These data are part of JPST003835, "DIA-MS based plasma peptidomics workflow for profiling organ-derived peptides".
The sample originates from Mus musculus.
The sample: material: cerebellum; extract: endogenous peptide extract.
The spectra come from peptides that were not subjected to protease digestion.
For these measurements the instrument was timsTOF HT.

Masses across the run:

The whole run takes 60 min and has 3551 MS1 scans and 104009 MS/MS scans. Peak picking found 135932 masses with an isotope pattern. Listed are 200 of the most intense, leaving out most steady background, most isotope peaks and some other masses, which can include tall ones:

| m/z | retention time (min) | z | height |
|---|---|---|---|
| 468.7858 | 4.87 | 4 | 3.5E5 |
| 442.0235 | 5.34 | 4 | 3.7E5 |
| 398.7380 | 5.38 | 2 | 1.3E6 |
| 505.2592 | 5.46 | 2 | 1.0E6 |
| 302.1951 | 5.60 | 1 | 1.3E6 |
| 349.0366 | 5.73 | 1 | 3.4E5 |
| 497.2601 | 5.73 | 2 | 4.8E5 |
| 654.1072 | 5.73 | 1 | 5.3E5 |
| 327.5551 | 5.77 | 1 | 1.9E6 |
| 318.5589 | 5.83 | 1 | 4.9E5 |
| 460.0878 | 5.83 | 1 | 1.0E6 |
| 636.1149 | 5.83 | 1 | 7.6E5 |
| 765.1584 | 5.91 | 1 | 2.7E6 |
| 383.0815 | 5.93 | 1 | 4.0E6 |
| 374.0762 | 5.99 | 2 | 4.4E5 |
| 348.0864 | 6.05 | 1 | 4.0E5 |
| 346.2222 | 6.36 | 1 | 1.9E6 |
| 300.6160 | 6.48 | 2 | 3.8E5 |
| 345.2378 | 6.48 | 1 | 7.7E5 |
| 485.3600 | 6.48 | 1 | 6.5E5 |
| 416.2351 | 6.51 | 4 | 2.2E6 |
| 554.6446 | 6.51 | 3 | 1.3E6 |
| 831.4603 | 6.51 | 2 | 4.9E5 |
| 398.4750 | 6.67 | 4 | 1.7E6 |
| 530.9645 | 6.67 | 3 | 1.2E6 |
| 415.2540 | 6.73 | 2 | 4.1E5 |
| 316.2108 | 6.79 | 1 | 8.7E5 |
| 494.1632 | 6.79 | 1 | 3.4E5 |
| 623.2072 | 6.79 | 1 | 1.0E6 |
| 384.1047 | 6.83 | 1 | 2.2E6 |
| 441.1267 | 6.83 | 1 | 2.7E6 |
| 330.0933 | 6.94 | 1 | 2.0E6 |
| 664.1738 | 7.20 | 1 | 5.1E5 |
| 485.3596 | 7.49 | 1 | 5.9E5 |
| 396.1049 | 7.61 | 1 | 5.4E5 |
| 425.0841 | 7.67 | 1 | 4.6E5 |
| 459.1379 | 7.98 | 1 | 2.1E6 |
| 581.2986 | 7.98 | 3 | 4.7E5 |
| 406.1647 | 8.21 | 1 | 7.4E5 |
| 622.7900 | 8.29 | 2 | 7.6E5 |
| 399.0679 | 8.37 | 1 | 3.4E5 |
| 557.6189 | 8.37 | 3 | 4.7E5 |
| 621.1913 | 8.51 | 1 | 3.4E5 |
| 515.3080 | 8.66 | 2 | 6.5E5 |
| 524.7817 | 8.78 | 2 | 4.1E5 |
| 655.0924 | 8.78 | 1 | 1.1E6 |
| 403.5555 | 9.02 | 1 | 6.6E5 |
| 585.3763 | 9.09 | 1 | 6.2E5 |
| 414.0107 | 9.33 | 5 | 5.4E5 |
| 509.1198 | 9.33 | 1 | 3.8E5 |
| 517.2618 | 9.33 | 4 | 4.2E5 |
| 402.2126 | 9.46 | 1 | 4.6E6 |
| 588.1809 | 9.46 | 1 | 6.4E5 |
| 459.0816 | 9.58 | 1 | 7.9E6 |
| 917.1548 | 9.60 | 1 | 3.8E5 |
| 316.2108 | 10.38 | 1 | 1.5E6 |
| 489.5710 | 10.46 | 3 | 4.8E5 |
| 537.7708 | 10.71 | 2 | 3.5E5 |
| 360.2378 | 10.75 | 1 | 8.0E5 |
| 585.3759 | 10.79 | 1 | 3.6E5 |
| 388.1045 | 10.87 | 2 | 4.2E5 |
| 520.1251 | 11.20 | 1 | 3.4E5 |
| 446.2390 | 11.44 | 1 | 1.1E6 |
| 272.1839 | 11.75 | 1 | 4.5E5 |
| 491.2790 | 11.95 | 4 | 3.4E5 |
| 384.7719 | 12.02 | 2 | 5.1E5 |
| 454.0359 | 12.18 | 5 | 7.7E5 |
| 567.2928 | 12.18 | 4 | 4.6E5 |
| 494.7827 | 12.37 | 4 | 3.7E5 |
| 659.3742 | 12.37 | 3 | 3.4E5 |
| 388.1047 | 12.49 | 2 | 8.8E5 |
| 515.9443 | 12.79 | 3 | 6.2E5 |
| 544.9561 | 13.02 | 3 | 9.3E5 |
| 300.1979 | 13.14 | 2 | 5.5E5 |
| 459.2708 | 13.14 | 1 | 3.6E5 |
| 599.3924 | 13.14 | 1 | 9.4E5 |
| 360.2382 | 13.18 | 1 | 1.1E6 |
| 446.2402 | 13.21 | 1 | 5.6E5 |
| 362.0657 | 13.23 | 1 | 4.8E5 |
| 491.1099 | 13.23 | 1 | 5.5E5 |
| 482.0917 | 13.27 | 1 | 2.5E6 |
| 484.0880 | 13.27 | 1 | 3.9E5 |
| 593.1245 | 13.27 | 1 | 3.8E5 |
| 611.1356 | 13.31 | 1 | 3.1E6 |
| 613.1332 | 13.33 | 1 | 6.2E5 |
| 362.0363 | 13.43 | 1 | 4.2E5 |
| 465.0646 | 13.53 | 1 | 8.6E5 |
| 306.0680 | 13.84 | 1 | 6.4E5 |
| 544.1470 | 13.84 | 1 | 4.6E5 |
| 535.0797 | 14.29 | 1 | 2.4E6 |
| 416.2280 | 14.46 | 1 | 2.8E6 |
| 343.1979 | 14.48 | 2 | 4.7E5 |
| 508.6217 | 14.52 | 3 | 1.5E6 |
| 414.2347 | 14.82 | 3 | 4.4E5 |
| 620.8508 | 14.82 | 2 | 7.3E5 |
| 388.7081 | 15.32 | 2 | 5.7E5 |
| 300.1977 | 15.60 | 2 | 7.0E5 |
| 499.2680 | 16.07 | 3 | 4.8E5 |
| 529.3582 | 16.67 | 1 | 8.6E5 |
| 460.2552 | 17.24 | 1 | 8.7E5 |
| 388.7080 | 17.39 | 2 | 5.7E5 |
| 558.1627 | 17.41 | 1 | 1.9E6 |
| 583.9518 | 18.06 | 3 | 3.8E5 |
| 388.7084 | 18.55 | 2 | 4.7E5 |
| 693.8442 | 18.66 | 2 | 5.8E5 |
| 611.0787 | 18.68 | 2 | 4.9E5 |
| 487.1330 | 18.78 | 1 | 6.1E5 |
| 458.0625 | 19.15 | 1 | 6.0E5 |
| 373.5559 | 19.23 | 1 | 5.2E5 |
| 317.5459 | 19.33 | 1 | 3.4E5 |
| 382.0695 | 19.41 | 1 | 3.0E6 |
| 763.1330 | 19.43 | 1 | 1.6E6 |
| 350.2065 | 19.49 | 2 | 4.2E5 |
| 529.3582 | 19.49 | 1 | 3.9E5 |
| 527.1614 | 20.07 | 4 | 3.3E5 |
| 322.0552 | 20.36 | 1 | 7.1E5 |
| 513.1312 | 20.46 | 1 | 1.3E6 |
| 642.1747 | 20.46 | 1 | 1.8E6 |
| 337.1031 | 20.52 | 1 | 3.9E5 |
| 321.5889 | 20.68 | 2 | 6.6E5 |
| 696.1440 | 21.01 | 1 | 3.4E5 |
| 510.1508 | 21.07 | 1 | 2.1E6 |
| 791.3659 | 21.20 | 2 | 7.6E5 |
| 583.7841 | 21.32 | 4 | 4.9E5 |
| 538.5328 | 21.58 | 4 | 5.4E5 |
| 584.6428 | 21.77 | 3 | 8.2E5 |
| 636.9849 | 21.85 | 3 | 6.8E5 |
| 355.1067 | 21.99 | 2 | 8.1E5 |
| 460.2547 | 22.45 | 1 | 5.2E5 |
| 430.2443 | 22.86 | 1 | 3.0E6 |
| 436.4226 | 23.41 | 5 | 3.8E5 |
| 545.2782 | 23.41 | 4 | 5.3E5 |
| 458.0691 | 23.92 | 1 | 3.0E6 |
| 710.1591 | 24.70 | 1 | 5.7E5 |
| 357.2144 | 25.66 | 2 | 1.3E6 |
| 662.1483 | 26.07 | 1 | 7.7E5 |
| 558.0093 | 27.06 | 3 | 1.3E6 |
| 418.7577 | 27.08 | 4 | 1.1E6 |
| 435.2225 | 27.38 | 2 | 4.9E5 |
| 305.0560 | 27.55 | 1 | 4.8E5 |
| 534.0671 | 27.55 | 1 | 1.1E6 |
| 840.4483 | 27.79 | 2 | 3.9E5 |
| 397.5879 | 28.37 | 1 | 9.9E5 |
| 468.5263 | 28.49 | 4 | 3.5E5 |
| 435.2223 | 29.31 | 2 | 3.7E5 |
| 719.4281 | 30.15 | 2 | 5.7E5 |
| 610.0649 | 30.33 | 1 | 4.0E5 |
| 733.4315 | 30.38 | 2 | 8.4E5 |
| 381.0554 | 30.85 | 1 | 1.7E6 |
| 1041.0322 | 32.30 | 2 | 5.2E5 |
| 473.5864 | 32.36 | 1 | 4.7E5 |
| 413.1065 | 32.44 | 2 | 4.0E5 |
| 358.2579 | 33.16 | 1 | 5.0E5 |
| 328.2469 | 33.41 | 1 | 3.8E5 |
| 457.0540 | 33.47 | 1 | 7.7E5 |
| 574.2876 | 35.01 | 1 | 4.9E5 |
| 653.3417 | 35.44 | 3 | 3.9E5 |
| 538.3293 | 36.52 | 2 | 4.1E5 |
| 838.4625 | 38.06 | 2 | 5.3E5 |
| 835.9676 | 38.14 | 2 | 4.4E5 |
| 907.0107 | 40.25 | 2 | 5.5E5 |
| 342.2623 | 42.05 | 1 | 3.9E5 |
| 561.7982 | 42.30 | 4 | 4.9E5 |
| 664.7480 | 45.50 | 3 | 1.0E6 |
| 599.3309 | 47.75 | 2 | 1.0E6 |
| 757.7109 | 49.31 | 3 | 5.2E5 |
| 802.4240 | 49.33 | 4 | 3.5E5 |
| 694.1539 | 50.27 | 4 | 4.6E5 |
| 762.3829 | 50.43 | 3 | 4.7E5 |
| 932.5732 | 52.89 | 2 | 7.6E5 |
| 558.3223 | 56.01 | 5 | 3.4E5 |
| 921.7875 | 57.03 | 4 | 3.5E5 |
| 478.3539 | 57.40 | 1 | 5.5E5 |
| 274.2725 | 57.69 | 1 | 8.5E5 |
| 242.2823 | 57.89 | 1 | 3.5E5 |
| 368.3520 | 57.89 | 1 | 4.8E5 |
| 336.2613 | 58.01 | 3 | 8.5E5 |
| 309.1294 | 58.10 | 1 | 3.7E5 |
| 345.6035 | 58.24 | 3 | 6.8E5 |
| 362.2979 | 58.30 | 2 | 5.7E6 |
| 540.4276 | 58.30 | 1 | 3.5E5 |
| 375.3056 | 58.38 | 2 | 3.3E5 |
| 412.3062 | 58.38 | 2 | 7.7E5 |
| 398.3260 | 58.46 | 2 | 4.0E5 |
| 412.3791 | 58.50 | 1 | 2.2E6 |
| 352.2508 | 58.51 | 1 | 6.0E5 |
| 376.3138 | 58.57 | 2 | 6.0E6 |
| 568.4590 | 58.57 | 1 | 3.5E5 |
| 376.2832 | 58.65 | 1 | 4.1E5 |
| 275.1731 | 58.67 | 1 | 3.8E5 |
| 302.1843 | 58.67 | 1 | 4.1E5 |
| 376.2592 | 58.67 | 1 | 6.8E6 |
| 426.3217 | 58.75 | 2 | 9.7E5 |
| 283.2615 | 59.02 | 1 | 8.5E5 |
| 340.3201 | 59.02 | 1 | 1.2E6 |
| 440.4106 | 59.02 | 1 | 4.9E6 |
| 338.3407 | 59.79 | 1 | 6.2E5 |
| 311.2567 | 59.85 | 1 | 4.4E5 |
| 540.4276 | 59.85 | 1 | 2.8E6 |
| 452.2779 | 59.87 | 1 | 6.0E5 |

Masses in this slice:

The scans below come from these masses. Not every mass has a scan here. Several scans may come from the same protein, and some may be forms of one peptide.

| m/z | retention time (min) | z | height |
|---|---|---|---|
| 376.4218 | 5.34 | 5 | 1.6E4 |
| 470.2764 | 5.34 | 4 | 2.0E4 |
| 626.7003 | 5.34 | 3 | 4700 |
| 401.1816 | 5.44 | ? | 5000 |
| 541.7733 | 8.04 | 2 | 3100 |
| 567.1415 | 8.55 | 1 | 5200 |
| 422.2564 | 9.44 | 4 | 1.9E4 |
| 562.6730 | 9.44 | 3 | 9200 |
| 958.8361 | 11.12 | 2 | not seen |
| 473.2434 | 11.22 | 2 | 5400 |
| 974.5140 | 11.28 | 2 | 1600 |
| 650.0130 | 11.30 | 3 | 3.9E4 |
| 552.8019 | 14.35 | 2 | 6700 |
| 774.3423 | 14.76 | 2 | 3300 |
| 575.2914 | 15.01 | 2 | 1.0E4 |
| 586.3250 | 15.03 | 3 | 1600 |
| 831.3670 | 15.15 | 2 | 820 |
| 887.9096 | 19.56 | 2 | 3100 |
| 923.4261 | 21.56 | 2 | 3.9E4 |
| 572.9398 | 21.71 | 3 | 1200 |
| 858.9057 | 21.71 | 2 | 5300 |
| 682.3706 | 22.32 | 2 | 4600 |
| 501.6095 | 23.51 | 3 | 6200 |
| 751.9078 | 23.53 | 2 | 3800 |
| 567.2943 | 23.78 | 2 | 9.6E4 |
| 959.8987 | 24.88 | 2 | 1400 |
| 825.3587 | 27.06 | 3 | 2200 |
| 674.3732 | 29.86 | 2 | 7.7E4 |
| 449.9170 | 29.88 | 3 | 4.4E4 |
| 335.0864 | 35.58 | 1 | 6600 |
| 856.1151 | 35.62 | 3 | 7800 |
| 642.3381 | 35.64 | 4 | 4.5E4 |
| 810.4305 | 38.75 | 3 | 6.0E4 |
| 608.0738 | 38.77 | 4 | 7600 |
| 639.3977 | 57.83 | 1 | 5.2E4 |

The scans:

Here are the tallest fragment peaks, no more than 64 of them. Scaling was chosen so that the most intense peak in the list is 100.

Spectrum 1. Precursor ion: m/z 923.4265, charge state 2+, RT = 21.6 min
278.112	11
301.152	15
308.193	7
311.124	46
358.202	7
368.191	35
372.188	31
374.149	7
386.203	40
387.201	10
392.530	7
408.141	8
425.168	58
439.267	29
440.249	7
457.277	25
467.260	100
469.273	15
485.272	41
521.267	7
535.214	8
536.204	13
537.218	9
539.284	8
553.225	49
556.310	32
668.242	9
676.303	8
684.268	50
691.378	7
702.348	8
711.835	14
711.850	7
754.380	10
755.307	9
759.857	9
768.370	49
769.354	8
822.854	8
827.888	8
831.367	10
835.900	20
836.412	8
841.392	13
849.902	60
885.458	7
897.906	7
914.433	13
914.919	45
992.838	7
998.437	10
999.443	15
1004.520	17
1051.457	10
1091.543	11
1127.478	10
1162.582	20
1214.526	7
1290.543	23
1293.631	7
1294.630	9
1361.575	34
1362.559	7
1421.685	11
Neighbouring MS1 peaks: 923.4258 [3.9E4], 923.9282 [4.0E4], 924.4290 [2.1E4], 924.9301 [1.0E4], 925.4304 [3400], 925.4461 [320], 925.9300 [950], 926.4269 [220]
Peak assignments: 311.124 (y2 +YE) | 425.168 (y3 +N) | 553.225 (y4 +Q) | 684.268 (y5 +M) | 755.307 (y6 +A) | 998.437 (y8 +RS) | 1127.478 (y9 +E) | 1290.543 (y10 +Y) | 1361.575 (y11 +A) | 831.367 (y14^2 +NSV) | 386.203 (b4) | 485.272 (b5 +V) | 556.310 (b6 +A) | 1004.520 (b9 +YER) | 1091.543 (b10 +S) | 1162.582 (b11 +A) | 1293.631 (b12 +M) | 1421.685 (b13 +Q) | 768.370 (b14^2 +N) | 849.902 (b15^2 +Y) | 408.141 (y3-NH3) | 535.214 (y4-H2O) | 536.204 (y4-NH3) | 822.854 (y14-NH3^2) | 368.191 (b4-H2O) | 467.260 (b5-H2O) | 539.284 (b6-NH3) | 702.348 (b7-NH3) | 759.857 (b14-NH3^2) | 841.392 (b15-NH3^2) | 457.277 (a5) | 914.919 (p-NH3^2) | 278.112 (int(NY)) | 301.152 (int(NSV)) | 372.188 (int(NSVA)) | 374.149 (int(MQN)) | 1294.630 (b12 iso1)
Best hit: ALNSVAYERSAMQNYE
Posterior probability: 0.99
Lower-ranked matches: none close

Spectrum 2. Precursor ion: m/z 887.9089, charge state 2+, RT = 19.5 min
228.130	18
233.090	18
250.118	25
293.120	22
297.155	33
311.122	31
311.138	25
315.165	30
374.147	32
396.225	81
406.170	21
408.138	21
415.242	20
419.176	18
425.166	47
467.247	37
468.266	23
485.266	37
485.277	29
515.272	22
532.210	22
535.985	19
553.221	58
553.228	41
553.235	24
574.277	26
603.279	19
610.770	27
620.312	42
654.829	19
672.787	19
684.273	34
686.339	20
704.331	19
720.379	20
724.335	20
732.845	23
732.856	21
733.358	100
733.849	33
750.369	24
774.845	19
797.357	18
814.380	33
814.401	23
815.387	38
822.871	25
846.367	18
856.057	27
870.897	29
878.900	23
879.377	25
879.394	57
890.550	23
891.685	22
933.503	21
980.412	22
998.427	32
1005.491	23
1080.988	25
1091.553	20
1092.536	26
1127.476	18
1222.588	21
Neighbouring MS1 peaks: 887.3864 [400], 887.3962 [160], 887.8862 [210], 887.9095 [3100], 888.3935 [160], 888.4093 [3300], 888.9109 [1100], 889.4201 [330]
Against scan 1, the neutral mass is about 71.04 Da lighter. Shared peaks include that scan's y2, y3, y4, y5, y8 and y9. Moved by the same mass, divided by the ion's charge: that scan's b4 to 315.165 (b3 here), b6 to 485.277 (b5 here), b11 to 1091.553 (b10 here), b12 to 1222.588 (b11 here), b14^2 to 732.845 (b13^2 here).
Peak assignments: 311.122 (y2 +YE) | 425.166 (y3 +N) | 553.228 (y4 +Q) | 684.273 (y5 +M) | 998.427 (y8 +RSA) | 1127.476 (y9 +E) | 228.130 (b2 +LN) | 315.165 (b3 +S) | 485.277 (b5 +VA) | 467.247 (b8^2 +YER) | 1091.553 (b10 +SA) | 1222.588 (b11 +M) | 732.845 (b13^2 +QN) | 814.380 (b14^2 +Y) | 408.138 (y3-NH3) | 980.412 (y8-H2O) | 672.787 (y11-NH3^2) | 297.155 (b3-H2O) | 396.225 (b4-H2O) | 603.279 (b11-NH3^2) | 724.335 (b13-NH3^2) | 878.900 (p-H2O^2) | 879.394 (p-NH3^2) | 374.147 (int(MQN)) | 406.170 (int(QNY))
Best hit: LNSVAYERSAMQNYE
Posterior probability: 0.99
Lower-ranked matches: none close

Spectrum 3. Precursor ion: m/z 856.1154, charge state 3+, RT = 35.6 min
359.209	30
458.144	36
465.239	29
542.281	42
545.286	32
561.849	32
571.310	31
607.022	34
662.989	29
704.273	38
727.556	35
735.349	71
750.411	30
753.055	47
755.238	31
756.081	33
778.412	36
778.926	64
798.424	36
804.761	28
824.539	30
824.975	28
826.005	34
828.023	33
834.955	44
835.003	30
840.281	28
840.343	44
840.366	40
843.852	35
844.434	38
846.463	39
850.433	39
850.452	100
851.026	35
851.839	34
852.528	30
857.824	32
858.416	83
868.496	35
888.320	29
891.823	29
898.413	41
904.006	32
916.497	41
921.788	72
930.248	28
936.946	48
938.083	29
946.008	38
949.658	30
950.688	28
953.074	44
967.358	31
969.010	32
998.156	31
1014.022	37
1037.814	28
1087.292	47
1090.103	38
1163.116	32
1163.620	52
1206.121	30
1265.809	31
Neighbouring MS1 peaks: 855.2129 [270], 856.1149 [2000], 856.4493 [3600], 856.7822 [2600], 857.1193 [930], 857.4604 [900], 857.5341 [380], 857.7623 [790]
Peak assignments: 735.349 (y7) | 898.413 (y8 +Y) | 704.273 (b7) | 778.412 (b15^2) | 834.955 (b16^2 +L) | 916.497 (b17^2 +Y) | 1206.121 (b23^2) | 458.144 (b5-H2O) | 850.433 (p-NH3^3)
Best hit: DADSSVEKQVALLKALYGHGQISH
Posterior probability: 0.60
Lower-ranked matches: none close

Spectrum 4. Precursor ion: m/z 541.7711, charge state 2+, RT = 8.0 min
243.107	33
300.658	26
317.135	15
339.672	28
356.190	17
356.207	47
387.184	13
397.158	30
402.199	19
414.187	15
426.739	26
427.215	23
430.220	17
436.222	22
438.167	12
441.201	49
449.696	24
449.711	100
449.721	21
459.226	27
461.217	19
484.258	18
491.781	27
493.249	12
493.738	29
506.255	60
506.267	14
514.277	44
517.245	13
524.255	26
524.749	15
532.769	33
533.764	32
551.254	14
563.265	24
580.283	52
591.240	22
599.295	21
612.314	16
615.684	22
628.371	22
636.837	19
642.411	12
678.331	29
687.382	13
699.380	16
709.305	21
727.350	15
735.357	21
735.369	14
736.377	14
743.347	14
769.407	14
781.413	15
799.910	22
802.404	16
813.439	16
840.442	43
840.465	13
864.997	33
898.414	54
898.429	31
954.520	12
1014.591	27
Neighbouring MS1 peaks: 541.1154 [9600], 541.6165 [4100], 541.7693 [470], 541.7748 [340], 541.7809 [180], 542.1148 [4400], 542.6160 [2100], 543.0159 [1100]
Peak assignments: 243.107 (y2 +SH) | 356.190 (y3 +I) | 484.258 (y4 +Q) | 678.331 (y6 +HG) | 339.672 (y6^2) | 735.357 (y7 +G) | 898.414 (y8 +Y) | 449.711 (y8^2) | 506.255 (y9^2 +L) | 599.295 (b6) | 727.350 (b7 +Q) | 840.442 (b8 +I) | 441.201 (y8-NH3^2) | 524.255 (b5-H2O) | 532.769 (p-H2O^2)
Best hit: ALYGHGQISH
Posterior probability: 0.99
Lower-ranked matches: none close

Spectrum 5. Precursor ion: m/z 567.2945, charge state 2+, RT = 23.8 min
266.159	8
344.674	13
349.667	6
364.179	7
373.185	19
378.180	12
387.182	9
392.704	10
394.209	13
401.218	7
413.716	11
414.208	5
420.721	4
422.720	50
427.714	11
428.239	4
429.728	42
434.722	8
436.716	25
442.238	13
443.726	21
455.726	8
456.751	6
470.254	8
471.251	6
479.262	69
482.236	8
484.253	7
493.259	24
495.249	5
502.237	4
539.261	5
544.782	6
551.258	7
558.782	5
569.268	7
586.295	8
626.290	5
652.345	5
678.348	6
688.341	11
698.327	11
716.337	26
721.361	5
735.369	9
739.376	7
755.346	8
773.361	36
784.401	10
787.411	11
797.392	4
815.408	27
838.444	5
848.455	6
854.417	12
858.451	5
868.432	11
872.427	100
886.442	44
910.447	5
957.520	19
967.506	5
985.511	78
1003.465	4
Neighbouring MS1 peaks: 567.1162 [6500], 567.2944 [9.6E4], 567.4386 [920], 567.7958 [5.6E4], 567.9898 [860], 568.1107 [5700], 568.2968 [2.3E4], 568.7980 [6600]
Peak assignments: 652.345 (y6) | 266.159 (b2 +HK) | 482.236 (b4 +TD) | 569.268 (b5 +S) | 716.337 (b6 +F) | 815.408 (b7 +V) | 872.427 (b8 +G) | 436.716 (b8^2) | 985.511 (b9 +L) | 493.259 (b9^2) | 551.258 (b5-H2O) | 698.327 (b6-H2O) | 349.667 (b6-H2O^2) | 797.392 (b7-H2O) | 854.417 (b8-H2O) | 427.714 (b8-H2O^2) | 967.506 (b9-H2O) | 484.253 (b9-H2O^2) | 688.341 (a6) | 787.411 (a7) | 957.520 (a9) | 558.782 (p-NH3^2)
Best hit: HKTDSFVGLM-[-0.9840]
Posterior probability: 0.99
Lower-ranked matches: none close

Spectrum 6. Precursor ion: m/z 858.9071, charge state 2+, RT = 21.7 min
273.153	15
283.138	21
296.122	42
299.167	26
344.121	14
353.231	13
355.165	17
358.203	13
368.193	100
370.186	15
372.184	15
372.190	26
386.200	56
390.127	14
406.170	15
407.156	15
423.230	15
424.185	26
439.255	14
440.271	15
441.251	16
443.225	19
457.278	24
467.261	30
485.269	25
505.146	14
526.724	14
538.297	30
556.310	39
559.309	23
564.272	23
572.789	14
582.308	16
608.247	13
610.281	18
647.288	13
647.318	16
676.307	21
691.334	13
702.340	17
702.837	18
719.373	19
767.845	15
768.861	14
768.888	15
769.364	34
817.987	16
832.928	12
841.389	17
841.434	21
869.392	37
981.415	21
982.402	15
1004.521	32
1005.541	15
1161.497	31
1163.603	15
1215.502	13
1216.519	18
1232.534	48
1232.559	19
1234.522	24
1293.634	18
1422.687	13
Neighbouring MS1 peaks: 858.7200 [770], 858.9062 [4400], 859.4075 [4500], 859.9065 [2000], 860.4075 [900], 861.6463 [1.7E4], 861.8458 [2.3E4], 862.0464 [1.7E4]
Relative to scan 1, the neutral mass is about 129.04 Da lighter. Recurring here: that scan's b4, b5, b6, b9 and b12. Moved by the same mass: scan 1's y3 to 296.122 (y2 here), y4 to 424.185 (y3 here), y8 to 869.392 (y7 here), y10 to 1161.497 (y9 here), y11 to 1232.534 (y10 here).
Peak assignments: 296.122 (y2 +NY) | 424.185 (y3 +Q) | 869.392 (y7) | 1161.497 (y9 +YE) | 1232.534 (y10 +A) | 299.167 (b3 +ALN) | 386.200 (b4 +S) | 485.269 (b5 +V) | 556.310 (b6 +A) | 719.373 (b7 +Y) | 1004.521 (b9 +ER) | 1293.634 (b12 +SAM) | 647.318 (b12^2) | 406.170 (y3-H2O) | 407.156 (y3-NH3) | 981.415 (y8-NH3) | 1215.502 (y10-NH3) | 608.247 (y10-NH3^2) | 368.193 (b4-H2O) | 467.261 (b5-H2O) | 538.297 (b6-H2O) | 702.340 (b7-NH3) | 572.789 (b11-H2O^2) | 702.837 (b13-NH3^2) | 457.278 (a5) | 372.190 (int(NSVA))
Best hit: ALNSVAYERSAMQNY
Posterior probability: 0.99
Lower-ranked matches: none close

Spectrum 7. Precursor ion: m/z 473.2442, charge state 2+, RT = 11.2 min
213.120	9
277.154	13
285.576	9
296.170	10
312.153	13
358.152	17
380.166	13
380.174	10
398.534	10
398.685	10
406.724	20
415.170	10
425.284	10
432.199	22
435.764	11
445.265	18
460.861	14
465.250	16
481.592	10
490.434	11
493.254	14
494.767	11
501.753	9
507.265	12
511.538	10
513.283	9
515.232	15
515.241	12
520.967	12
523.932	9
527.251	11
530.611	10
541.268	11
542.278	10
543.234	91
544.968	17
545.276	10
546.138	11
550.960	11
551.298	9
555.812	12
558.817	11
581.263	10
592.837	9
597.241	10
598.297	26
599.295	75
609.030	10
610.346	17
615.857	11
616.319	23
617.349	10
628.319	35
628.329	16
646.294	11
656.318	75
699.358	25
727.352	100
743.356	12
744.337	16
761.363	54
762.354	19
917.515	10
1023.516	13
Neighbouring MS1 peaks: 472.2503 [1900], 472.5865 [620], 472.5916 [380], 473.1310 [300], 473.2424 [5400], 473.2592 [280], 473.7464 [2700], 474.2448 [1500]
Against scan 4, the neutral mass is about 137.05 Da lighter. Shared peaks include that scan's b6 and b7. Moved by the same mass: scan 4's y6 to 541.268 (y5 here), y7 to 598.297 (y6 here), y8 to 761.363 (y7 here).
Peak assignments: 541.268 (y5) | 598.297 (y6 +G) | 761.363 (y7 +Y) | 542.278 (b5) | 599.295 (b6 +G) | 727.352 (b7 +Q) | 581.263 (y6-NH3) | 743.356 (y7-H2O) | 744.337 (y7-NH3) | 699.358 (a7) | 358.152 (int(YGH))
Best hit: ALYGHGQIS
Posterior probability: 0.99
Lower-ranked matches: none close

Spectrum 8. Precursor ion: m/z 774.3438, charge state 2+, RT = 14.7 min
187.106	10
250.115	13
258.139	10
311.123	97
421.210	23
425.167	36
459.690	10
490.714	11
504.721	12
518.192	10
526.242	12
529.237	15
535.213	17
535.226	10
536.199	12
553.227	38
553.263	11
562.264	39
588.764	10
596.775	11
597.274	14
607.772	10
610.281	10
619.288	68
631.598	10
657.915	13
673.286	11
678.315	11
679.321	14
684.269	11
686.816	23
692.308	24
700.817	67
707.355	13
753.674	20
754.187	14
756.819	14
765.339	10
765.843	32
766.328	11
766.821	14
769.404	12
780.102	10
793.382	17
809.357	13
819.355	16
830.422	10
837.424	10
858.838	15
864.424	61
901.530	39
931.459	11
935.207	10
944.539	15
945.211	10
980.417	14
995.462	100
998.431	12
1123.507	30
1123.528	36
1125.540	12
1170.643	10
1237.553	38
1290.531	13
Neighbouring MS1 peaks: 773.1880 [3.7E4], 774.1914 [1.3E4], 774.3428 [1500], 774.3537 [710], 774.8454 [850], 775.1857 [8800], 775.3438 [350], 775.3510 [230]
Against scan 2, the neutral mass is about 227.13 Da lighter. Recurring here: scan 2's y2, y3, y4, y5 and y8. Shifted by that mass, divided by the ion's charge: scan 2's b10 to 864.424 (b8 here), b11 to 995.462 (b9 here), b13^2 to 619.288 (b11^2 here), b14^2 to 700.817 (b12^2 here).
Peak assignments: 311.123 (y2 +YE) | 425.167 (y3 +N) | 553.227 (y4 +Q) | 684.269 (y5 +M) | 998.431 (y8 +RSA) | 1290.531 (y10 +YE) | 187.106 (b2 +SV) | 421.210 (b4 +AY) | 793.382 (b7 +ERS) | 864.424 (b8 +A) | 995.462 (b9 +M) | 1123.528 (b10 +Q) | 562.264 (b10^2) | 1237.553 (b11 +N) | 619.288 (b11^2) | 700.817 (b12^2 +Y) | 535.213 (y4-H2O) | 536.199 (y4-NH3) | 980.417 (y8-H2O) | 490.714 (y8-H2O^2) | 553.263 (b10-H2O^2) | 610.281 (b11-H2O^2) | 692.308 (b12-NH3^2) | 765.339 (p-H2O^2) | 765.843 (p-NH3^2)
Best hit: SVAYERSAMQNYE
Posterior probability: 0.99
Lower-ranked matches: none close

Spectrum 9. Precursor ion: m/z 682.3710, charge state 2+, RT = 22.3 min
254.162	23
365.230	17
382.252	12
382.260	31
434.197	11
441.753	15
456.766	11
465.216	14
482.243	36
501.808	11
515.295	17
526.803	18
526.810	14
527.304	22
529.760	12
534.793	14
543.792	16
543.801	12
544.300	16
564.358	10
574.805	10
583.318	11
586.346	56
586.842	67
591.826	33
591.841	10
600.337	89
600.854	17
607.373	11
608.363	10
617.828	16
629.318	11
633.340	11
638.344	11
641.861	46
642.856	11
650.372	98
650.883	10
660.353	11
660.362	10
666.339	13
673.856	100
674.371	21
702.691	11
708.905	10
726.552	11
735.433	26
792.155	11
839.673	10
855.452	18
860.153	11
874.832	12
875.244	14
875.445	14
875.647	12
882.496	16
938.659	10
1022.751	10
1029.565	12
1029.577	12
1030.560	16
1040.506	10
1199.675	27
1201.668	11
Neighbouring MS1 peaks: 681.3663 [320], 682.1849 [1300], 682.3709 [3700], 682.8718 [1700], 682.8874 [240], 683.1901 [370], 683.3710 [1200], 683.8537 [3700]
Peak assignments: 482.243 (y4) | 629.318 (y5 +F) | 254.162 (b2 +RP) | 382.260 (b3 +K) | 607.373 (b5 +PQ) | 735.433 (b6 +Q) | 882.496 (b7 +F) | 441.753 (b7^2) | 1029.565 (b8 +F) | 515.295 (b8^2) | 543.792 (b9^2 +G) | 1199.675 (b10 +L) | 600.337 (b10^2) | 365.230 (b3-NH3) | 534.793 (b9-H2O^2) | 591.826 (b10-NH3^2) | 650.372 (p-CH4SO^2) | 673.856 (p-NH3^2)
Best hit: RPKPQQFFGLM[+15.9949]-[-0.9840]
Posterior probability: 0.99
Lower-ranked matches: none close

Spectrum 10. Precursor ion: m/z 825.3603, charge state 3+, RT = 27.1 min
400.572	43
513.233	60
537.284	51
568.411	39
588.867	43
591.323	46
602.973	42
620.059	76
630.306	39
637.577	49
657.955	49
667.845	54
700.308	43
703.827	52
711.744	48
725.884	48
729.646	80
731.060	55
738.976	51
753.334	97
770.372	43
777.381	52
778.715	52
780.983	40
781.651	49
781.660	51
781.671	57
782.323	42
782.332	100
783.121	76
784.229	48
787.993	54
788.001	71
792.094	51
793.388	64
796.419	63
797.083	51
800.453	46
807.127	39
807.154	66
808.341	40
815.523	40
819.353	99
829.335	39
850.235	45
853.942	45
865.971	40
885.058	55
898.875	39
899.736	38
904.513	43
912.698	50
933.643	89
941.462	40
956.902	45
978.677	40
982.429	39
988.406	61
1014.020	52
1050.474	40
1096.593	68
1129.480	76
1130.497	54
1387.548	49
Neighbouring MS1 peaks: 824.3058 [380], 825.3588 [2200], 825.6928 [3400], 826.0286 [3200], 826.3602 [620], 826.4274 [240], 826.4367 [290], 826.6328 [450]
Peak assignments: 513.233 (y4) | 1129.480 (y18^2) | 753.334 (y18^3) | 819.353 (p-H2O^3)
Best hit: SEATDYGRQLHDDYFYHDEL
Posterior probability: 0.40
Lower-ranked matches: PSTPVPMPESEEVGESTEEQEDA (prob. 0.10)

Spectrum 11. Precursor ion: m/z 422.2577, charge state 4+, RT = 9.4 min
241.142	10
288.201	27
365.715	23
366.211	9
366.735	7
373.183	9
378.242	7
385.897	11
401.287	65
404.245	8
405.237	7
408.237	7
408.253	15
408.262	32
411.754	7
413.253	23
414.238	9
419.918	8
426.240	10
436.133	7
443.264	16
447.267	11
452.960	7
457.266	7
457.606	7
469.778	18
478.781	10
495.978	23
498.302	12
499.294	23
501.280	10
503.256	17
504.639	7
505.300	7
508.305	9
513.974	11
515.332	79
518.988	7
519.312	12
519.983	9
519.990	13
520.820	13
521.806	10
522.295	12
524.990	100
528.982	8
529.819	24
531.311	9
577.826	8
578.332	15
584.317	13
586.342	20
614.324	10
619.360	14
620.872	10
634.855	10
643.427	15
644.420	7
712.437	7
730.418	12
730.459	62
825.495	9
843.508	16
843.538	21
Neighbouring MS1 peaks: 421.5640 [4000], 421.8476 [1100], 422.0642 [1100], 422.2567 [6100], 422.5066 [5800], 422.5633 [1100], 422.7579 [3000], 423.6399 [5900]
Peak assignments: 288.201 (y2 +LR) | 401.287 (y3 +L) | 515.332 (y4 +N) | 643.427 (y5 +K) | 730.459 (y6 +S) | 843.538 (y7 +L) | 452.960 (y11^3) | 495.978 (y12^3 +E) | 524.990 (y13^3 +S) | 614.324 (b5) | 478.781 (b8^2 +TKL) | 522.295 (b9^2 +S) | 586.342 (b10^2 +K) | 504.639 (b13^3 +NLL) | 498.302 (y4-NH3) | 712.437 (y6-H2O) | 469.778 (b8-H2O^2) | 577.826 (b10-NH3^2) | 634.855 (b11-NH3^2) | 843.508 (p^2) | 373.183 (int(SER)) | 443.264 (int(LSKN)) | 501.280 (int(SERK))
Best hit: [+42.0106]-ASERKTKLSKNLLR
Posterior probability: 0.99
Lower-ranked matches: none close

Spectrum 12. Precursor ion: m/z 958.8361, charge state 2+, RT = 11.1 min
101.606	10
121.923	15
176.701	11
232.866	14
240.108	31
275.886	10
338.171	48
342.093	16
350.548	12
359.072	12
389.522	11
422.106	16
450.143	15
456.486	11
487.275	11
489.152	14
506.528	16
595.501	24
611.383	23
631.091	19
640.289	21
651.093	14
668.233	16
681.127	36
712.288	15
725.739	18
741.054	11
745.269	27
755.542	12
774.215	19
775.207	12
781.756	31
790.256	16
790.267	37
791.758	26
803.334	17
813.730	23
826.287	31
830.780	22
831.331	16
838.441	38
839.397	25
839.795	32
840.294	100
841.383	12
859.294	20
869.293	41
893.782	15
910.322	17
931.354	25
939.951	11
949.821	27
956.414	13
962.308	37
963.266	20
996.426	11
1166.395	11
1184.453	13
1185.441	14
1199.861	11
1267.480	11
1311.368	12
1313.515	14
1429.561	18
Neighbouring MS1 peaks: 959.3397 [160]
Peak assignments: 338.171 (y3 +VGY) | 839.397 (y7) | 1184.453 (y10 +DDD) | 1313.515 (y11 +E) | 489.152 (b4) | 963.266 (b8) | 668.233 (b11^2 +DKE) | 725.739 (b12^2 +D) | 790.256 (b13^2 +E) | 839.795 (b14^2 +V) | 342.093 (b3-H2O) | 781.756 (b13-NH3^2) | 830.780 (b14-H2O^2) | 859.294 (b15-H2O^2) | 949.821 (p-H2O^2)
Best hit: EDDEDEDDDKEDEVGY
Posterior probability: 0.99
Lower-ranked matches: none close

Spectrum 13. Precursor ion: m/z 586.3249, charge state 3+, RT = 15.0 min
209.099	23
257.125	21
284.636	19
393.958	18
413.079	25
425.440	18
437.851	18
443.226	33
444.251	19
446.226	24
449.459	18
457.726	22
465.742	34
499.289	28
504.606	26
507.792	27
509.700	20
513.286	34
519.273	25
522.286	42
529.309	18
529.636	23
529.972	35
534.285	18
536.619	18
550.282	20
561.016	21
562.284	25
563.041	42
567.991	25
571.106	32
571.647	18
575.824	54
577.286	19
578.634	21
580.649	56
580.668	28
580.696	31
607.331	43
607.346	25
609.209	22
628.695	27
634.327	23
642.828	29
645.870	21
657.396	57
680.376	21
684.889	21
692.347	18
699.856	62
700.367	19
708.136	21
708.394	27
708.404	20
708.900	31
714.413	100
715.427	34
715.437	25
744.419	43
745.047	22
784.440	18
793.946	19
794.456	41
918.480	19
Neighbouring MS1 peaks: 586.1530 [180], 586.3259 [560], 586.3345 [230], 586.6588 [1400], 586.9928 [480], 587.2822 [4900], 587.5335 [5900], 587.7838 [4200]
Peak assignments: 657.396 (y6) | 714.413 (y7 +G) | 575.824 (y10^2 +HWL) | 708.394 (y12^2 +HK) | 607.331 (b6) | 465.742 (b8^2 +HW) | 522.286 (b9^2 +L) | 642.828 (b12^2 +GPS) | 699.856 (b13^2 +N) | 784.440 (y14-H2O^2) | 634.327 (b12-NH3^2) | 580.649 (p-NH3^3) | 708.900 (y12^2 iso1)
Best hit: GNVAHKHWLGPSNLVK
Posterior probability: 0.90
Lower-ranked matches: none close

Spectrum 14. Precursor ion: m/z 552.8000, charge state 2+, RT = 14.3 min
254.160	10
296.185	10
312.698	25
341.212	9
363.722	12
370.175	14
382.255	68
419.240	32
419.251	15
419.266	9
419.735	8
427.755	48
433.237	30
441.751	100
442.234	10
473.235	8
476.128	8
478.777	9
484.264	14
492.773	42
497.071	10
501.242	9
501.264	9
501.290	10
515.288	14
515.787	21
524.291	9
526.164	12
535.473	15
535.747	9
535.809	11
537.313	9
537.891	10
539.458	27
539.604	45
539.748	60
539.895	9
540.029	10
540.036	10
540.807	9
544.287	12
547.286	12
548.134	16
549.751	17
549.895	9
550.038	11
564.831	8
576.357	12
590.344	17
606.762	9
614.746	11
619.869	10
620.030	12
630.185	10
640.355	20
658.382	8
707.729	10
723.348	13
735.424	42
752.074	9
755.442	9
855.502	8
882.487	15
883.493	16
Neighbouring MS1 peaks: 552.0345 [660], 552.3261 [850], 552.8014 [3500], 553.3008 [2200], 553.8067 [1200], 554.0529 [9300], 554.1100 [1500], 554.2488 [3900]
Relative to scan 9, the neutral mass is about 259.14 Da lighter. Recurring here: scan 9's b2, b3, b6, b7, b7^2 and b8^2. Shifted by that mass: that scan's y5 to 370.175 (y3 here).
Peak assignments: 370.175 (y3 +FFG) | 723.348 (y6 +PQQ) | 254.160 (b2 +RP) | 382.255 (b3 +K) | 735.424 (b6 +PQQ) | 882.487 (b7 +F) | 441.751 (b7^2) | 515.288 (b8^2 +F) | 590.344 (b5-NH3) | 433.237 (b7-NH3^2) | 544.287 (p-NH3^2) | 501.242 (int(PQQF)) | 883.493 (b7 iso1)
Best hit: RPKPQQFFG
Posterior probability: 0.95
Lower-ranked matches: none close

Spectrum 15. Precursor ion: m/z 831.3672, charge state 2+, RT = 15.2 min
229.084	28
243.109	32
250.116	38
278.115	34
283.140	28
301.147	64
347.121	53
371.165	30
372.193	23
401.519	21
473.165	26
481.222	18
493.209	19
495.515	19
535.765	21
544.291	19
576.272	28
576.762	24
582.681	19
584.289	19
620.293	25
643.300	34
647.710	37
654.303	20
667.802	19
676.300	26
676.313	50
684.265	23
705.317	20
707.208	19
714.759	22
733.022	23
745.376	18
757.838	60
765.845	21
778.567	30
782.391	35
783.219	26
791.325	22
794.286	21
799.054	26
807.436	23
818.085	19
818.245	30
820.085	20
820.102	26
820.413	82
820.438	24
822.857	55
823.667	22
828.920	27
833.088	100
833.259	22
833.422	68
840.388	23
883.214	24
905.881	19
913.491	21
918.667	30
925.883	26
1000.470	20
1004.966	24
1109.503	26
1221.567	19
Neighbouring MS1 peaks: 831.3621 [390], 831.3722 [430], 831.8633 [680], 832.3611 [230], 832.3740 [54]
Against scan 2, the neutral mass is about 113.08 Da lighter. The peaks in common include that scan's y5. Moved by the same mass, divided by the ion's charge: that scan's b5 to 372.193 (b4 here), b11 to 1109.503 (b10 here), b13^2 to 676.313 (b12^2 here), b14^2 to 757.838 (b13^2 here).
Peak assignments: 684.265 (y5) | 301.147 (b3 +NSV) | 372.193 (b4 +A) | 1109.503 (b10) | 676.313 (b12^2 +QN) | 757.838 (b13^2 +Y) | 765.845 (y13-NH3^2) | 283.140 (b3-H2O) | 481.222 (b9-NH3^2) | 667.802 (b12-NH3^2) | 822.857 (p-NH3^2)
Best hit: NSVAYERSAMQNYE
Posterior probability: 0.90
Lower-ranked matches: none close

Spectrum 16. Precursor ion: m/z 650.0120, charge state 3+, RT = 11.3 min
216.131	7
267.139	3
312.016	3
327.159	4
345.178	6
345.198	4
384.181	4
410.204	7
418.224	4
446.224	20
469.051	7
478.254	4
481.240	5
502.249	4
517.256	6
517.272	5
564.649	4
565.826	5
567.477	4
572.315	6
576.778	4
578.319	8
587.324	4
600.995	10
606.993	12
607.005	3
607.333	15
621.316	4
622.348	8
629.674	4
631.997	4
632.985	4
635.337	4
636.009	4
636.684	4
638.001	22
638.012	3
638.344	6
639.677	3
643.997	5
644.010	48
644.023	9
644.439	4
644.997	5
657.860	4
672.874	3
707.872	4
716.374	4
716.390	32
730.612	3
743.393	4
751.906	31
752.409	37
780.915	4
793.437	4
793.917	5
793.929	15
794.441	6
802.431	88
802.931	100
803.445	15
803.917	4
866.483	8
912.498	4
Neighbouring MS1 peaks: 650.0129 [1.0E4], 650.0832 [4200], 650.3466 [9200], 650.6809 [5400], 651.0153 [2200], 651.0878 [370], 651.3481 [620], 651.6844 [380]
Peak assignments: 622.348 (y11^2) | 672.874 (y12^2 +T) | 716.390 (y13^2 +S) | 751.906 (y14^2 +A) | 802.431 (y15^2 +T) | 866.483 (y16^2 +K) | 345.178 (b3 +[+42.0106]-SSK) | 446.224 (b4 +T) | 517.256 (b5 +A) | 912.498 (y8-NH3) | 707.872 (y13-NH3^2) | 743.393 (y14-NH3^2) | 793.917 (y15-NH3^2) | 644.010 (p-H2O^3) | 752.409 (y14^2 iso1) | 802.931 (y15^2 iso1)
Best hit: [+42.0106]-SSKTASTNSIAQARRTVQ
Posterior probability: 0.90
Lower-ranked matches: none close

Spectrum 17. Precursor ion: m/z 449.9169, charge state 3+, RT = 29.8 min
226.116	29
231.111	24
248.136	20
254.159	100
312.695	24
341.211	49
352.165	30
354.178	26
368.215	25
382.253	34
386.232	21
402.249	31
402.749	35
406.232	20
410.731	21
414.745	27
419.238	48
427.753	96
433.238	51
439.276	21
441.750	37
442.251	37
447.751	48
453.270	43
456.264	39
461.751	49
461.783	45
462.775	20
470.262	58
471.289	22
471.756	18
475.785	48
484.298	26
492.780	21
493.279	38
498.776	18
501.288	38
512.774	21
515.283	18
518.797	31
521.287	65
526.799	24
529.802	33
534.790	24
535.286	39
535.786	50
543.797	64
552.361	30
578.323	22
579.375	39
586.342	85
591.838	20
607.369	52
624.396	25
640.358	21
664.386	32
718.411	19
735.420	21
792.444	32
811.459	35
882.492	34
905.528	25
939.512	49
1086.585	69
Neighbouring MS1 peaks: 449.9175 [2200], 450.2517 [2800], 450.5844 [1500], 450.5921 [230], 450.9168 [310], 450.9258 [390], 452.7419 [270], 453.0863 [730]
Relative to scan 9, the neutral mass is about 16.00 Da lighter. Recurring here: that scan's b2, b3, b5, b6, b7, b7^2, b8^2 and b9^2.
Peak assignments: 254.159 (b2 +RP) | 382.253 (b3 +K) | 607.369 (b5 +PQ) | 735.420 (b6 +Q) | 368.215 (b6^2) | 882.492 (b7 +F) | 441.750 (b7^2) | 515.283 (b8^2 +F) | 1086.585 (b9 +G) | 543.797 (b9^2) | 718.411 (b6-NH3) | 433.238 (b7-NH3^2) | 534.790 (b9-H2O^2) | 535.286 (b9-NH3^2) | 579.375 (a5) | 352.165 (int(FFG)) | 354.178 (int(PQQ)) | 442.251 (b7^2 iso1) | 535.786 (b9-NH3^2 iso1)
Best hit: RPKPQQFFGLM-[-0.9840]
Posterior probability: 0.99
Lower-ranked matches: none close

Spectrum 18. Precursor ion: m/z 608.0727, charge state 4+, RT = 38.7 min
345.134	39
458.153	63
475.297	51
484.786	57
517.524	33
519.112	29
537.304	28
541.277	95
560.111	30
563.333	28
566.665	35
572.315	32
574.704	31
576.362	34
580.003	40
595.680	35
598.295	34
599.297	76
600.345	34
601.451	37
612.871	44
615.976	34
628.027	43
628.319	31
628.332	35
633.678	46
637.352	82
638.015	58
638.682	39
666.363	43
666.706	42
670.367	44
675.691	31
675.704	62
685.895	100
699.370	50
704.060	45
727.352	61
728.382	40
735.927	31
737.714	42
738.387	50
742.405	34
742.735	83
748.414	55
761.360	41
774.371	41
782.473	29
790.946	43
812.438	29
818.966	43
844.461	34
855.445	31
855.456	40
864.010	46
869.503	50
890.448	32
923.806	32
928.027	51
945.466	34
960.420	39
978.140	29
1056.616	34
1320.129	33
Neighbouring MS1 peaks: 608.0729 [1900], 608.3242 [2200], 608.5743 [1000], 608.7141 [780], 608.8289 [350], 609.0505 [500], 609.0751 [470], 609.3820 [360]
Relative to scan 7, the neutral mass is about 1483.79 Da heavier. Recurring here: that scan's y5, y6 and y7.
Peak assignments: 541.277 (y5) | 598.295 (y6 +G) | 761.360 (y7 +Y) | 945.466 (y9 +AL) | 685.895 (y13^2) | 928.027 (y17^2) | 748.414 (y21^3) | 960.420 (b9) | 737.714 (b21^3) | 790.946 (y15-NH3^2) | 458.153 (b5-H2O)
Best hit: DADSSVEKQVALLKALYGHGQIS
Posterior probability: 0.90
Lower-ranked matches: none close

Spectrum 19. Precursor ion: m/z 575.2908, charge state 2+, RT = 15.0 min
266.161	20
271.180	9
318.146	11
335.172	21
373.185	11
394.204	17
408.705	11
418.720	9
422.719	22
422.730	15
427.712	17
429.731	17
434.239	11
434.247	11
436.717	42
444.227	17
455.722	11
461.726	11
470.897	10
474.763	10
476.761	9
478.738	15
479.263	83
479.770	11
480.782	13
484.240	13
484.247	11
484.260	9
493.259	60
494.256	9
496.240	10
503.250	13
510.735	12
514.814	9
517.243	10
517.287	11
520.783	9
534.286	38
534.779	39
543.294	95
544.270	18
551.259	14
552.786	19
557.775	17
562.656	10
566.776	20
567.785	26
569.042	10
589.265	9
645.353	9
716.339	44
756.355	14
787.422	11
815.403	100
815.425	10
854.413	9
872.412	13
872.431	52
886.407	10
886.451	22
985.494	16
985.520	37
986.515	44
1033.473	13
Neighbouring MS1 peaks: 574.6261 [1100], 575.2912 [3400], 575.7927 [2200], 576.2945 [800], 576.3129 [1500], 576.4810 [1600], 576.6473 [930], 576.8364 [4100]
Against scan 5, this peptide measures about 15.99 Da heavier. Recurring here: that scan's b2, b6, b7, b8, b8^2, b9 and b9^2.
Peak assignments: 335.172 (y3 +GLM[+15.9949]-[-0.9840]) | 434.247 (y4 +V) | 266.161 (b2 +HK) | 716.339 (b6) | 815.403 (b7 +V) | 872.431 (b8 +G) | 436.717 (b8^2) | 985.520 (b9 +L) | 493.259 (b9^2) | 551.259 (b5-H2O) | 854.413 (b8-H2O) | 427.712 (b8-H2O^2) | 484.247 (b9-H2O^2) | 543.294 (p-CH4SO^2) | 566.776 (p-NH3^2) | 986.515 (b9 iso1)
Best hit: HKTDSFVGLM[+15.9949]-[-0.9840]
Posterior probability: 0.99
Lower-ranked matches: none close

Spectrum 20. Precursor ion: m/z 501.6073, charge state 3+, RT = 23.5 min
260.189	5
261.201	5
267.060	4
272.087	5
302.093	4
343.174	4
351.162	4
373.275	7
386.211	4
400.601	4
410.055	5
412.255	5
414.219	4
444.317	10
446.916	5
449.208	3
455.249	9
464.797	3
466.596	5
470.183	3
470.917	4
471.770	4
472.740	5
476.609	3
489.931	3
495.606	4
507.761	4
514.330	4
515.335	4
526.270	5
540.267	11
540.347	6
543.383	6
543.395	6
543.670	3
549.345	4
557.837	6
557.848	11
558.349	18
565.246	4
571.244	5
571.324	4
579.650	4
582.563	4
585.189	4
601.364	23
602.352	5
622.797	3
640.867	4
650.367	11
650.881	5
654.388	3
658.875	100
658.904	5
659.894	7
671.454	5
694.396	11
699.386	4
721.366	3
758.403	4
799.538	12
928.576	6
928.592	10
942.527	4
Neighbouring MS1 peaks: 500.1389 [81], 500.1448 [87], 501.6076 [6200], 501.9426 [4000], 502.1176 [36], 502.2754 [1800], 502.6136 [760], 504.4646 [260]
Peak assignments: 373.275 (y3 +LLK) | 444.317 (y4 +A) | 543.383 (y5 +V) | 671.454 (y6 +Q) | 799.538 (y7 +K) | 928.576 (y8 +E) | 464.797 (y8^2) | 514.330 (y9^2 +V) | 557.848 (y10^2 +S) | 601.364 (y11^2 +S) | 658.875 (y12^2 +D) | 694.396 (y13^2 +A) | 302.093 (b3 +DAD) | 650.367 (y12-NH3^2) | 495.606 (p-H2O^3) | 412.255 (int(QVAL))
Best hit: DADSSVEKQVALLK
Posterior probability: 0.99
Lower-ranked matches: none close

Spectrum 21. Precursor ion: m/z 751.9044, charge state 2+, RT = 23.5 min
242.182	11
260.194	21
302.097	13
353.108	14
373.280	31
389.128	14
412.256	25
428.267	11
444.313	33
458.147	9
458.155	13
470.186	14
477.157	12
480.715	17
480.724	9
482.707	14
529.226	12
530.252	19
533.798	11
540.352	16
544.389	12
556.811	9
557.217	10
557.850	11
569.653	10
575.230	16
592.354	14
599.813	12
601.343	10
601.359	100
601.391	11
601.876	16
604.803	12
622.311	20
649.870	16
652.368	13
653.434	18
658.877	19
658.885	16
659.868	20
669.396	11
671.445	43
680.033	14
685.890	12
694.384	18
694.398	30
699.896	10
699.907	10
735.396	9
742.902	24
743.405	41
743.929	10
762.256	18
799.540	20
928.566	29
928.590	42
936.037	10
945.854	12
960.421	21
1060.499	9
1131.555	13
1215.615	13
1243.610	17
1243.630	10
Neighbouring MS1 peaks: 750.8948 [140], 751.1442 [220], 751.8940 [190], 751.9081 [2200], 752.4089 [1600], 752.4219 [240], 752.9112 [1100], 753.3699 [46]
The same neutral mass as scan 20, in a different charge state and at about the same time. Shared peaks include that scan's y4, y6, y7, y8, y10^2, y11^2, y12^2 and y13^2.
Peak assignments: 260.194 (y2 +LK) | 373.280 (y3 +L) | 444.313 (y4 +A) | 671.445 (y6 +QV) | 799.540 (y7 +K) | 928.590 (y8 +E) | 557.850 (y10^2 +SV) | 601.359 (y11^2 +S) | 658.877 (y12^2 +D) | 694.398 (y13^2 +A) | 302.097 (b3 +DAD) | 389.128 (b4 +S) | 575.230 (b6 +SV) | 960.421 (b9 +EKQ) | 480.715 (b9^2) | 530.252 (b10^2 +V) | 1243.610 (b12 +AL) | 622.311 (b12^2) | 592.354 (y11-H2O^2) | 649.870 (y12-H2O^2) | 685.890 (y13-NH3^2) | 458.155 (b5-H2O) | 557.217 (b6-H2O) | 1215.615 (a12) | 742.902 (p-H2O^2) | 743.405 (p-NH3^2) | 412.256 (int(QVAL))
Best hit: DADSSVEKQVALLK
Posterior probability: 0.99
Lower-ranked matches: none close

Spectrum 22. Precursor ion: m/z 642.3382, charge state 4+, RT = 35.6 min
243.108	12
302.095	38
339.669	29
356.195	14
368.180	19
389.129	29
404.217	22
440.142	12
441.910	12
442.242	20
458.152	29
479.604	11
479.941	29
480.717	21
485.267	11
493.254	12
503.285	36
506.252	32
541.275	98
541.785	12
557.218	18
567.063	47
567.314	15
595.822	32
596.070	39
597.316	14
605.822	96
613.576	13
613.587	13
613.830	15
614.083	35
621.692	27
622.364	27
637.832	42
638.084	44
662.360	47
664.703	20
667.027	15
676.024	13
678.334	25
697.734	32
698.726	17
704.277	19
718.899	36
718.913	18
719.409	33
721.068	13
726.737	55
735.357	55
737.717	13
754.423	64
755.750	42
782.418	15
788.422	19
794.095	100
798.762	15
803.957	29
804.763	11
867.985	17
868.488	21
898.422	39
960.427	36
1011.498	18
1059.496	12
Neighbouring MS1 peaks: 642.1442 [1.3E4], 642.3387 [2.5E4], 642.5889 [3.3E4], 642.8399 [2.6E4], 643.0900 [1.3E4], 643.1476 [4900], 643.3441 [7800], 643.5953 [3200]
Against scan 18, the neutral mass is about 137.06 Da heavier. Recurring here: that scan's b9 and b21^3. Shifted by that mass, divided by the ion's charge: scan 18's y5 to 678.334 (y6 here), y6 to 735.357 (y7 here), y7 to 898.422 (y8 here), y13^2 to 754.423 (y14^2 here), y21^3 to 794.095 (y22^3 here).
Peak assignments: 243.108 (y2 +SH) | 356.195 (y3 +I) | 541.275 (y5 +GQ) | 678.334 (y6 +H) | 339.669 (y6^2) | 735.357 (y7 +G) | 368.180 (y7^2) | 898.422 (y8 +Y) | 1011.498 (y9 +L) | 506.252 (y9^2) | 605.822 (y11^2 +KA) | 404.217 (y11^3) | 662.360 (y12^2 +L) | 441.910 (y12^3) | 718.899 (y13^2 +L) | 479.604 (y13^3) | 754.423 (y14^2 +A) | 503.285 (y14^3) | 803.957 (y15^2 +V) | 867.985 (y16^2 +Q) | 621.692 (y17^3 +K) | 664.703 (y18^3 +E) | 697.734 (y19^3 +V) | 726.737 (y20^3 +S) | 755.750 (y21^3 +S) | 567.063 (y21^4) | 794.095 (y22^3 +D) | 595.822 (y22^4) | 613.576 (y23^4 +A) | 302.095 (b3 +DAD) | 389.129 (b4 +S) | 704.277 (b7 +SVE) | 960.427 (b9 +KQ) | 480.717 (b9^2) | 1059.496 (b10 +V) | 676.024 (b19^3) | 737.717 (b21^3 +GQ) | 597.316 (y11-NH3^2) | 458.152 (b5-H2O) | 557.218 (b6-H2O) | 637.832 (p-H2O^4) | 638.084 (p-NH3^4) | 442.242 (y12^3 iso1) | 567.314 (y21^4 iso1) | 596.070 (y22^4 iso1) | 613.830 (y23^4 iso1) | 614.083 (y23^4 iso2) | 868.488 (y16^2 iso1)
Best hit: DADSSVEKQVALLKALYGHGQISH
Posterior probability: 0.99
Lower-ranked matches: none close

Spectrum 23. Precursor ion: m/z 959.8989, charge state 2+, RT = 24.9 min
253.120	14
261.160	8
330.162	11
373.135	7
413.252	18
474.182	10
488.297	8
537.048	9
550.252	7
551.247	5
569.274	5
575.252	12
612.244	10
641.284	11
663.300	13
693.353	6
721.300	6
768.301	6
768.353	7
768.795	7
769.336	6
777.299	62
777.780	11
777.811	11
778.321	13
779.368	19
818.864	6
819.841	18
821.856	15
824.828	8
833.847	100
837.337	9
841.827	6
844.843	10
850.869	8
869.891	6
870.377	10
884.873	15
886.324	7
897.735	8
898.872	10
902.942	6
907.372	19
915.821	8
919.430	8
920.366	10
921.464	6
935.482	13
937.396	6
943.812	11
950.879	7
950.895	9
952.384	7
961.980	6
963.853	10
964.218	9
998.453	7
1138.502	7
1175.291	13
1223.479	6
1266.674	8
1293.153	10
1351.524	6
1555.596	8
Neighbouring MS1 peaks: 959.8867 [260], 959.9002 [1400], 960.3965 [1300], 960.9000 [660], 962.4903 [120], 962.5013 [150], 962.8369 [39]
Peak assignments: 253.120 (y2 +FS) | 768.353 (y7) | 641.284 (b6) | 907.372 (b8 +HE) | 1351.524 (b12) | 777.299 (b14^2 +SD) | 833.847 (b15^2 +I) | 550.252 (y5-H2O) | 768.301 (b14-H2O^2) | 824.828 (b15-H2O^2) | 950.895 (p-H2O^2)
Best hit: PEDEIGHEDEAESDIFS
Posterior probability: 0.90
Lower-ranked matches: none close

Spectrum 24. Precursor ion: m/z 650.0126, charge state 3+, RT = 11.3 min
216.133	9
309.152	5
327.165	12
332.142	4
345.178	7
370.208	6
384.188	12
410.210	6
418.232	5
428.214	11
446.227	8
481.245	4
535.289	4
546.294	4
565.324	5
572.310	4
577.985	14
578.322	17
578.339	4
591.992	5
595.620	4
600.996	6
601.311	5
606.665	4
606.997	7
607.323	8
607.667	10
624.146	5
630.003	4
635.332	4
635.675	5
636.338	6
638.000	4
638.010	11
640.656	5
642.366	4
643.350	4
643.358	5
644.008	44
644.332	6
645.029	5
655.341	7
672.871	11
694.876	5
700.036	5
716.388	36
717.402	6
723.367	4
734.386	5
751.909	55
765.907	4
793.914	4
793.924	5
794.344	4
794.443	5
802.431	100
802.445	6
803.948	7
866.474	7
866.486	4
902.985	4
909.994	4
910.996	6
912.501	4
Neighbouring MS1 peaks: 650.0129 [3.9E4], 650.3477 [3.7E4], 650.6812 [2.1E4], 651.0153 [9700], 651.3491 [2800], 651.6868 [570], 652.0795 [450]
Same precursor as scan 16 and at about the same time. Shared peaks include scan 16's b3, b4, y12^2, y13^2, y14^2, y15^2 and y16^2.
Peak assignments: 565.324 (y10^2) | 672.871 (y12^2 +TN) | 716.388 (y13^2 +S) | 751.909 (y14^2 +A) | 802.431 (y15^2 +T) | 535.289 (y15^3) | 866.474 (y16^2 +K) | 577.985 (y16^3) | 909.994 (y17^2 +S) | 606.997 (y17^3) | 345.178 (b3 +[+42.0106]-SSK) | 446.227 (b4 +T) | 723.367 (b14^2) | 642.366 (y5-NH3) | 912.501 (y8-NH3) | 793.914 (y15-NH3^2) | 327.165 (b3-H2O) | 428.214 (b4-H2O) | 418.232 (a4) | 644.008 (p-H2O^3) | 644.332 (p-NH3^3) | 216.133 (int(SK)) | 578.322 (y16^3 iso1)
Best hit: [+42.0106]-SSKTASTNSIAQARRTVQ
Posterior probability: 0.90
Lower-ranked matches: none close

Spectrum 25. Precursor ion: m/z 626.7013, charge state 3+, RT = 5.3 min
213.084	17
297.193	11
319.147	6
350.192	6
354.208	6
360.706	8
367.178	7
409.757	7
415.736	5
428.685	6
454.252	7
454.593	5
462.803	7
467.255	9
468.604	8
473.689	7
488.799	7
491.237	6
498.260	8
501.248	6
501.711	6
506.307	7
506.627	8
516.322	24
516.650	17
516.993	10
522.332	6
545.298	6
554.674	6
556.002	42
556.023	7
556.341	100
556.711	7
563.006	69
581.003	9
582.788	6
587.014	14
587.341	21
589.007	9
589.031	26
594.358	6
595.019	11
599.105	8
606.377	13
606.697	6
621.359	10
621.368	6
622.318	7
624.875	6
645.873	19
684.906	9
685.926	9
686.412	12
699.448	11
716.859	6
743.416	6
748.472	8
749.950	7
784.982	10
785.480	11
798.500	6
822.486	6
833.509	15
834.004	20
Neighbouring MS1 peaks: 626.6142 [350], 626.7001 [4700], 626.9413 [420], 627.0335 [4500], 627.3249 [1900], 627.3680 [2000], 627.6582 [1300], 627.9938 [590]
Peak assignments: 409.757 (y8^2) | 522.332 (y10^2 +PK) | 606.377 (y12^2 +PA) | 784.982 (y16^2) | 833.509 (y17^2 +P) | 556.002 (y17^3) | 213.084 (b2 +PD) | 785.480 (y16^2 iso1) | 834.004 (y17^2 iso1)
Best hit: PDPAKSAPAPKKGSKKAVT
Posterior probability: 0.90
Lower-ranked matches: none close

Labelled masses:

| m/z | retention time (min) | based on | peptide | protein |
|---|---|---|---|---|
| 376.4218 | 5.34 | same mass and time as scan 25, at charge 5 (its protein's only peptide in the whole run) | PDPAKSAPAPKKGSKKAVT | H2bc18 (rests on one peptide) |
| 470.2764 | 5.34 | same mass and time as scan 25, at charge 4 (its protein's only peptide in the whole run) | PDPAKSAPAPKKGSKKAVT | H2bc18 (rests on one peptide) |
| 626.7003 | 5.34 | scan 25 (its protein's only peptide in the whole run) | PDPAKSAPAPKKGSKKAVT | H2bc18 (rests on one peptide) |
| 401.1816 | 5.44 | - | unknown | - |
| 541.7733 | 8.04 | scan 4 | ALYGHGQISH | Tac1 |
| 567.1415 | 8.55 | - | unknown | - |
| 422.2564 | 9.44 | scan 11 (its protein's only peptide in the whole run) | [+42.0106]-ASERKTKLSKNLLR | Mphosph6 (rests on one peptide) |
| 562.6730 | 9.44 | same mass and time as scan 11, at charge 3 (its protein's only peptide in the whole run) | [+42.0106]-ASERKTKLSKNLLR | Mphosph6 (rests on one peptide) |
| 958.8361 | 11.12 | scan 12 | EDDEDEDDDKEDEVGY | Spock1 |
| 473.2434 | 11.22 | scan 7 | ALYGHGQIS | Tac1 |
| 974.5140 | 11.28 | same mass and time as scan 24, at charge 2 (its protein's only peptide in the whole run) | [+42.0106]-SSKTASTNSIAQARRTVQ | Gng12 (rests on one peptide) |
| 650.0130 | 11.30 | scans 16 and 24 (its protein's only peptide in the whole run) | [+42.0106]-SSKTASTNSIAQARRTVQ | Gng12 (rests on one peptide) |
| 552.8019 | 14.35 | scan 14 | RPKPQQFFG | Tac1 |
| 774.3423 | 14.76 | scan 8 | SVAYERSAMQNYE | Tac1 |
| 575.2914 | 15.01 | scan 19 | HKTDSFVGLM[+15.9949]-[-0.9840] | Tac1 |
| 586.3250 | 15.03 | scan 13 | GNVAHKHWLGPSNLVK | Spock1 |
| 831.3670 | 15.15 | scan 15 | NSVAYERSAMQNYE | Tac1 |
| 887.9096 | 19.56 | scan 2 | LNSVAYERSAMQNYE | Tac1 |
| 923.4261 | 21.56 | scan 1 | ALNSVAYERSAMQNYE | Tac1 |
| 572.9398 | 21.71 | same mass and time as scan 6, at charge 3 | ALNSVAYERSAMQNY | Tac1 |
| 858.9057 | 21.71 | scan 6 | ALNSVAYERSAMQNY | Tac1 |
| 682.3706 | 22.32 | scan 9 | RPKPQQFFGLM[+15.9949]-[-0.9840] | Tac1 |
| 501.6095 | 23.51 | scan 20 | DADSSVEKQVALLK | Tac1 |
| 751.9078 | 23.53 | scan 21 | DADSSVEKQVALLK | Tac1 |
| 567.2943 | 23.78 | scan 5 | HKTDSFVGLM-[-0.9840] | Tac1 |
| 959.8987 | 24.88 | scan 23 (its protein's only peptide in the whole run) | PEDEIGHEDEAESDIFS | C1qbp (rests on one peptide) |
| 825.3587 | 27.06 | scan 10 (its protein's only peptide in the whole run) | SEATDYGRQLHDDYFYHDEL (only a guess) | Rcn2, if the peptide is right (rests on one peptide) |
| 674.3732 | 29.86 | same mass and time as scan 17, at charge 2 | RPKPQQFFGLM-[-0.9840] | Tac1 |
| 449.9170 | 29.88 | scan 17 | RPKPQQFFGLM-[-0.9840] | Tac1 |
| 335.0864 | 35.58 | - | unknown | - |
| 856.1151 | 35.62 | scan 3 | DADSSVEKQVALLKALYGHGQISH (uncertain) | Tac1, if the peptide is right |
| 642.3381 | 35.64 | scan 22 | DADSSVEKQVALLKALYGHGQISH | Tac1 |
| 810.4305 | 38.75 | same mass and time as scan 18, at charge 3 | DADSSVEKQVALLKALYGHGQIS | Tac1 |
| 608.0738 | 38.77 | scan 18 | DADSSVEKQVALLKALYGHGQIS | Tac1 |
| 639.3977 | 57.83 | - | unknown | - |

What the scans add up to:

- Scans 1, 2, 4, 5, 6, 7, 8, 9, 14, 15, 17, 18, 19, 20, 21 and 22: 13 peptides of Protachykinin-1 (Tac1, P41539). These scans cover residues 58-68, 72-95, 98-107 and 111-126 of its 130 residues. Scan 3 may belong here too.
- Scans 12 and 13: 2 peptides of Testican-1 (Spock1, Q62288). These scans cover residues 123-138 and 425-440 of its 442 residues.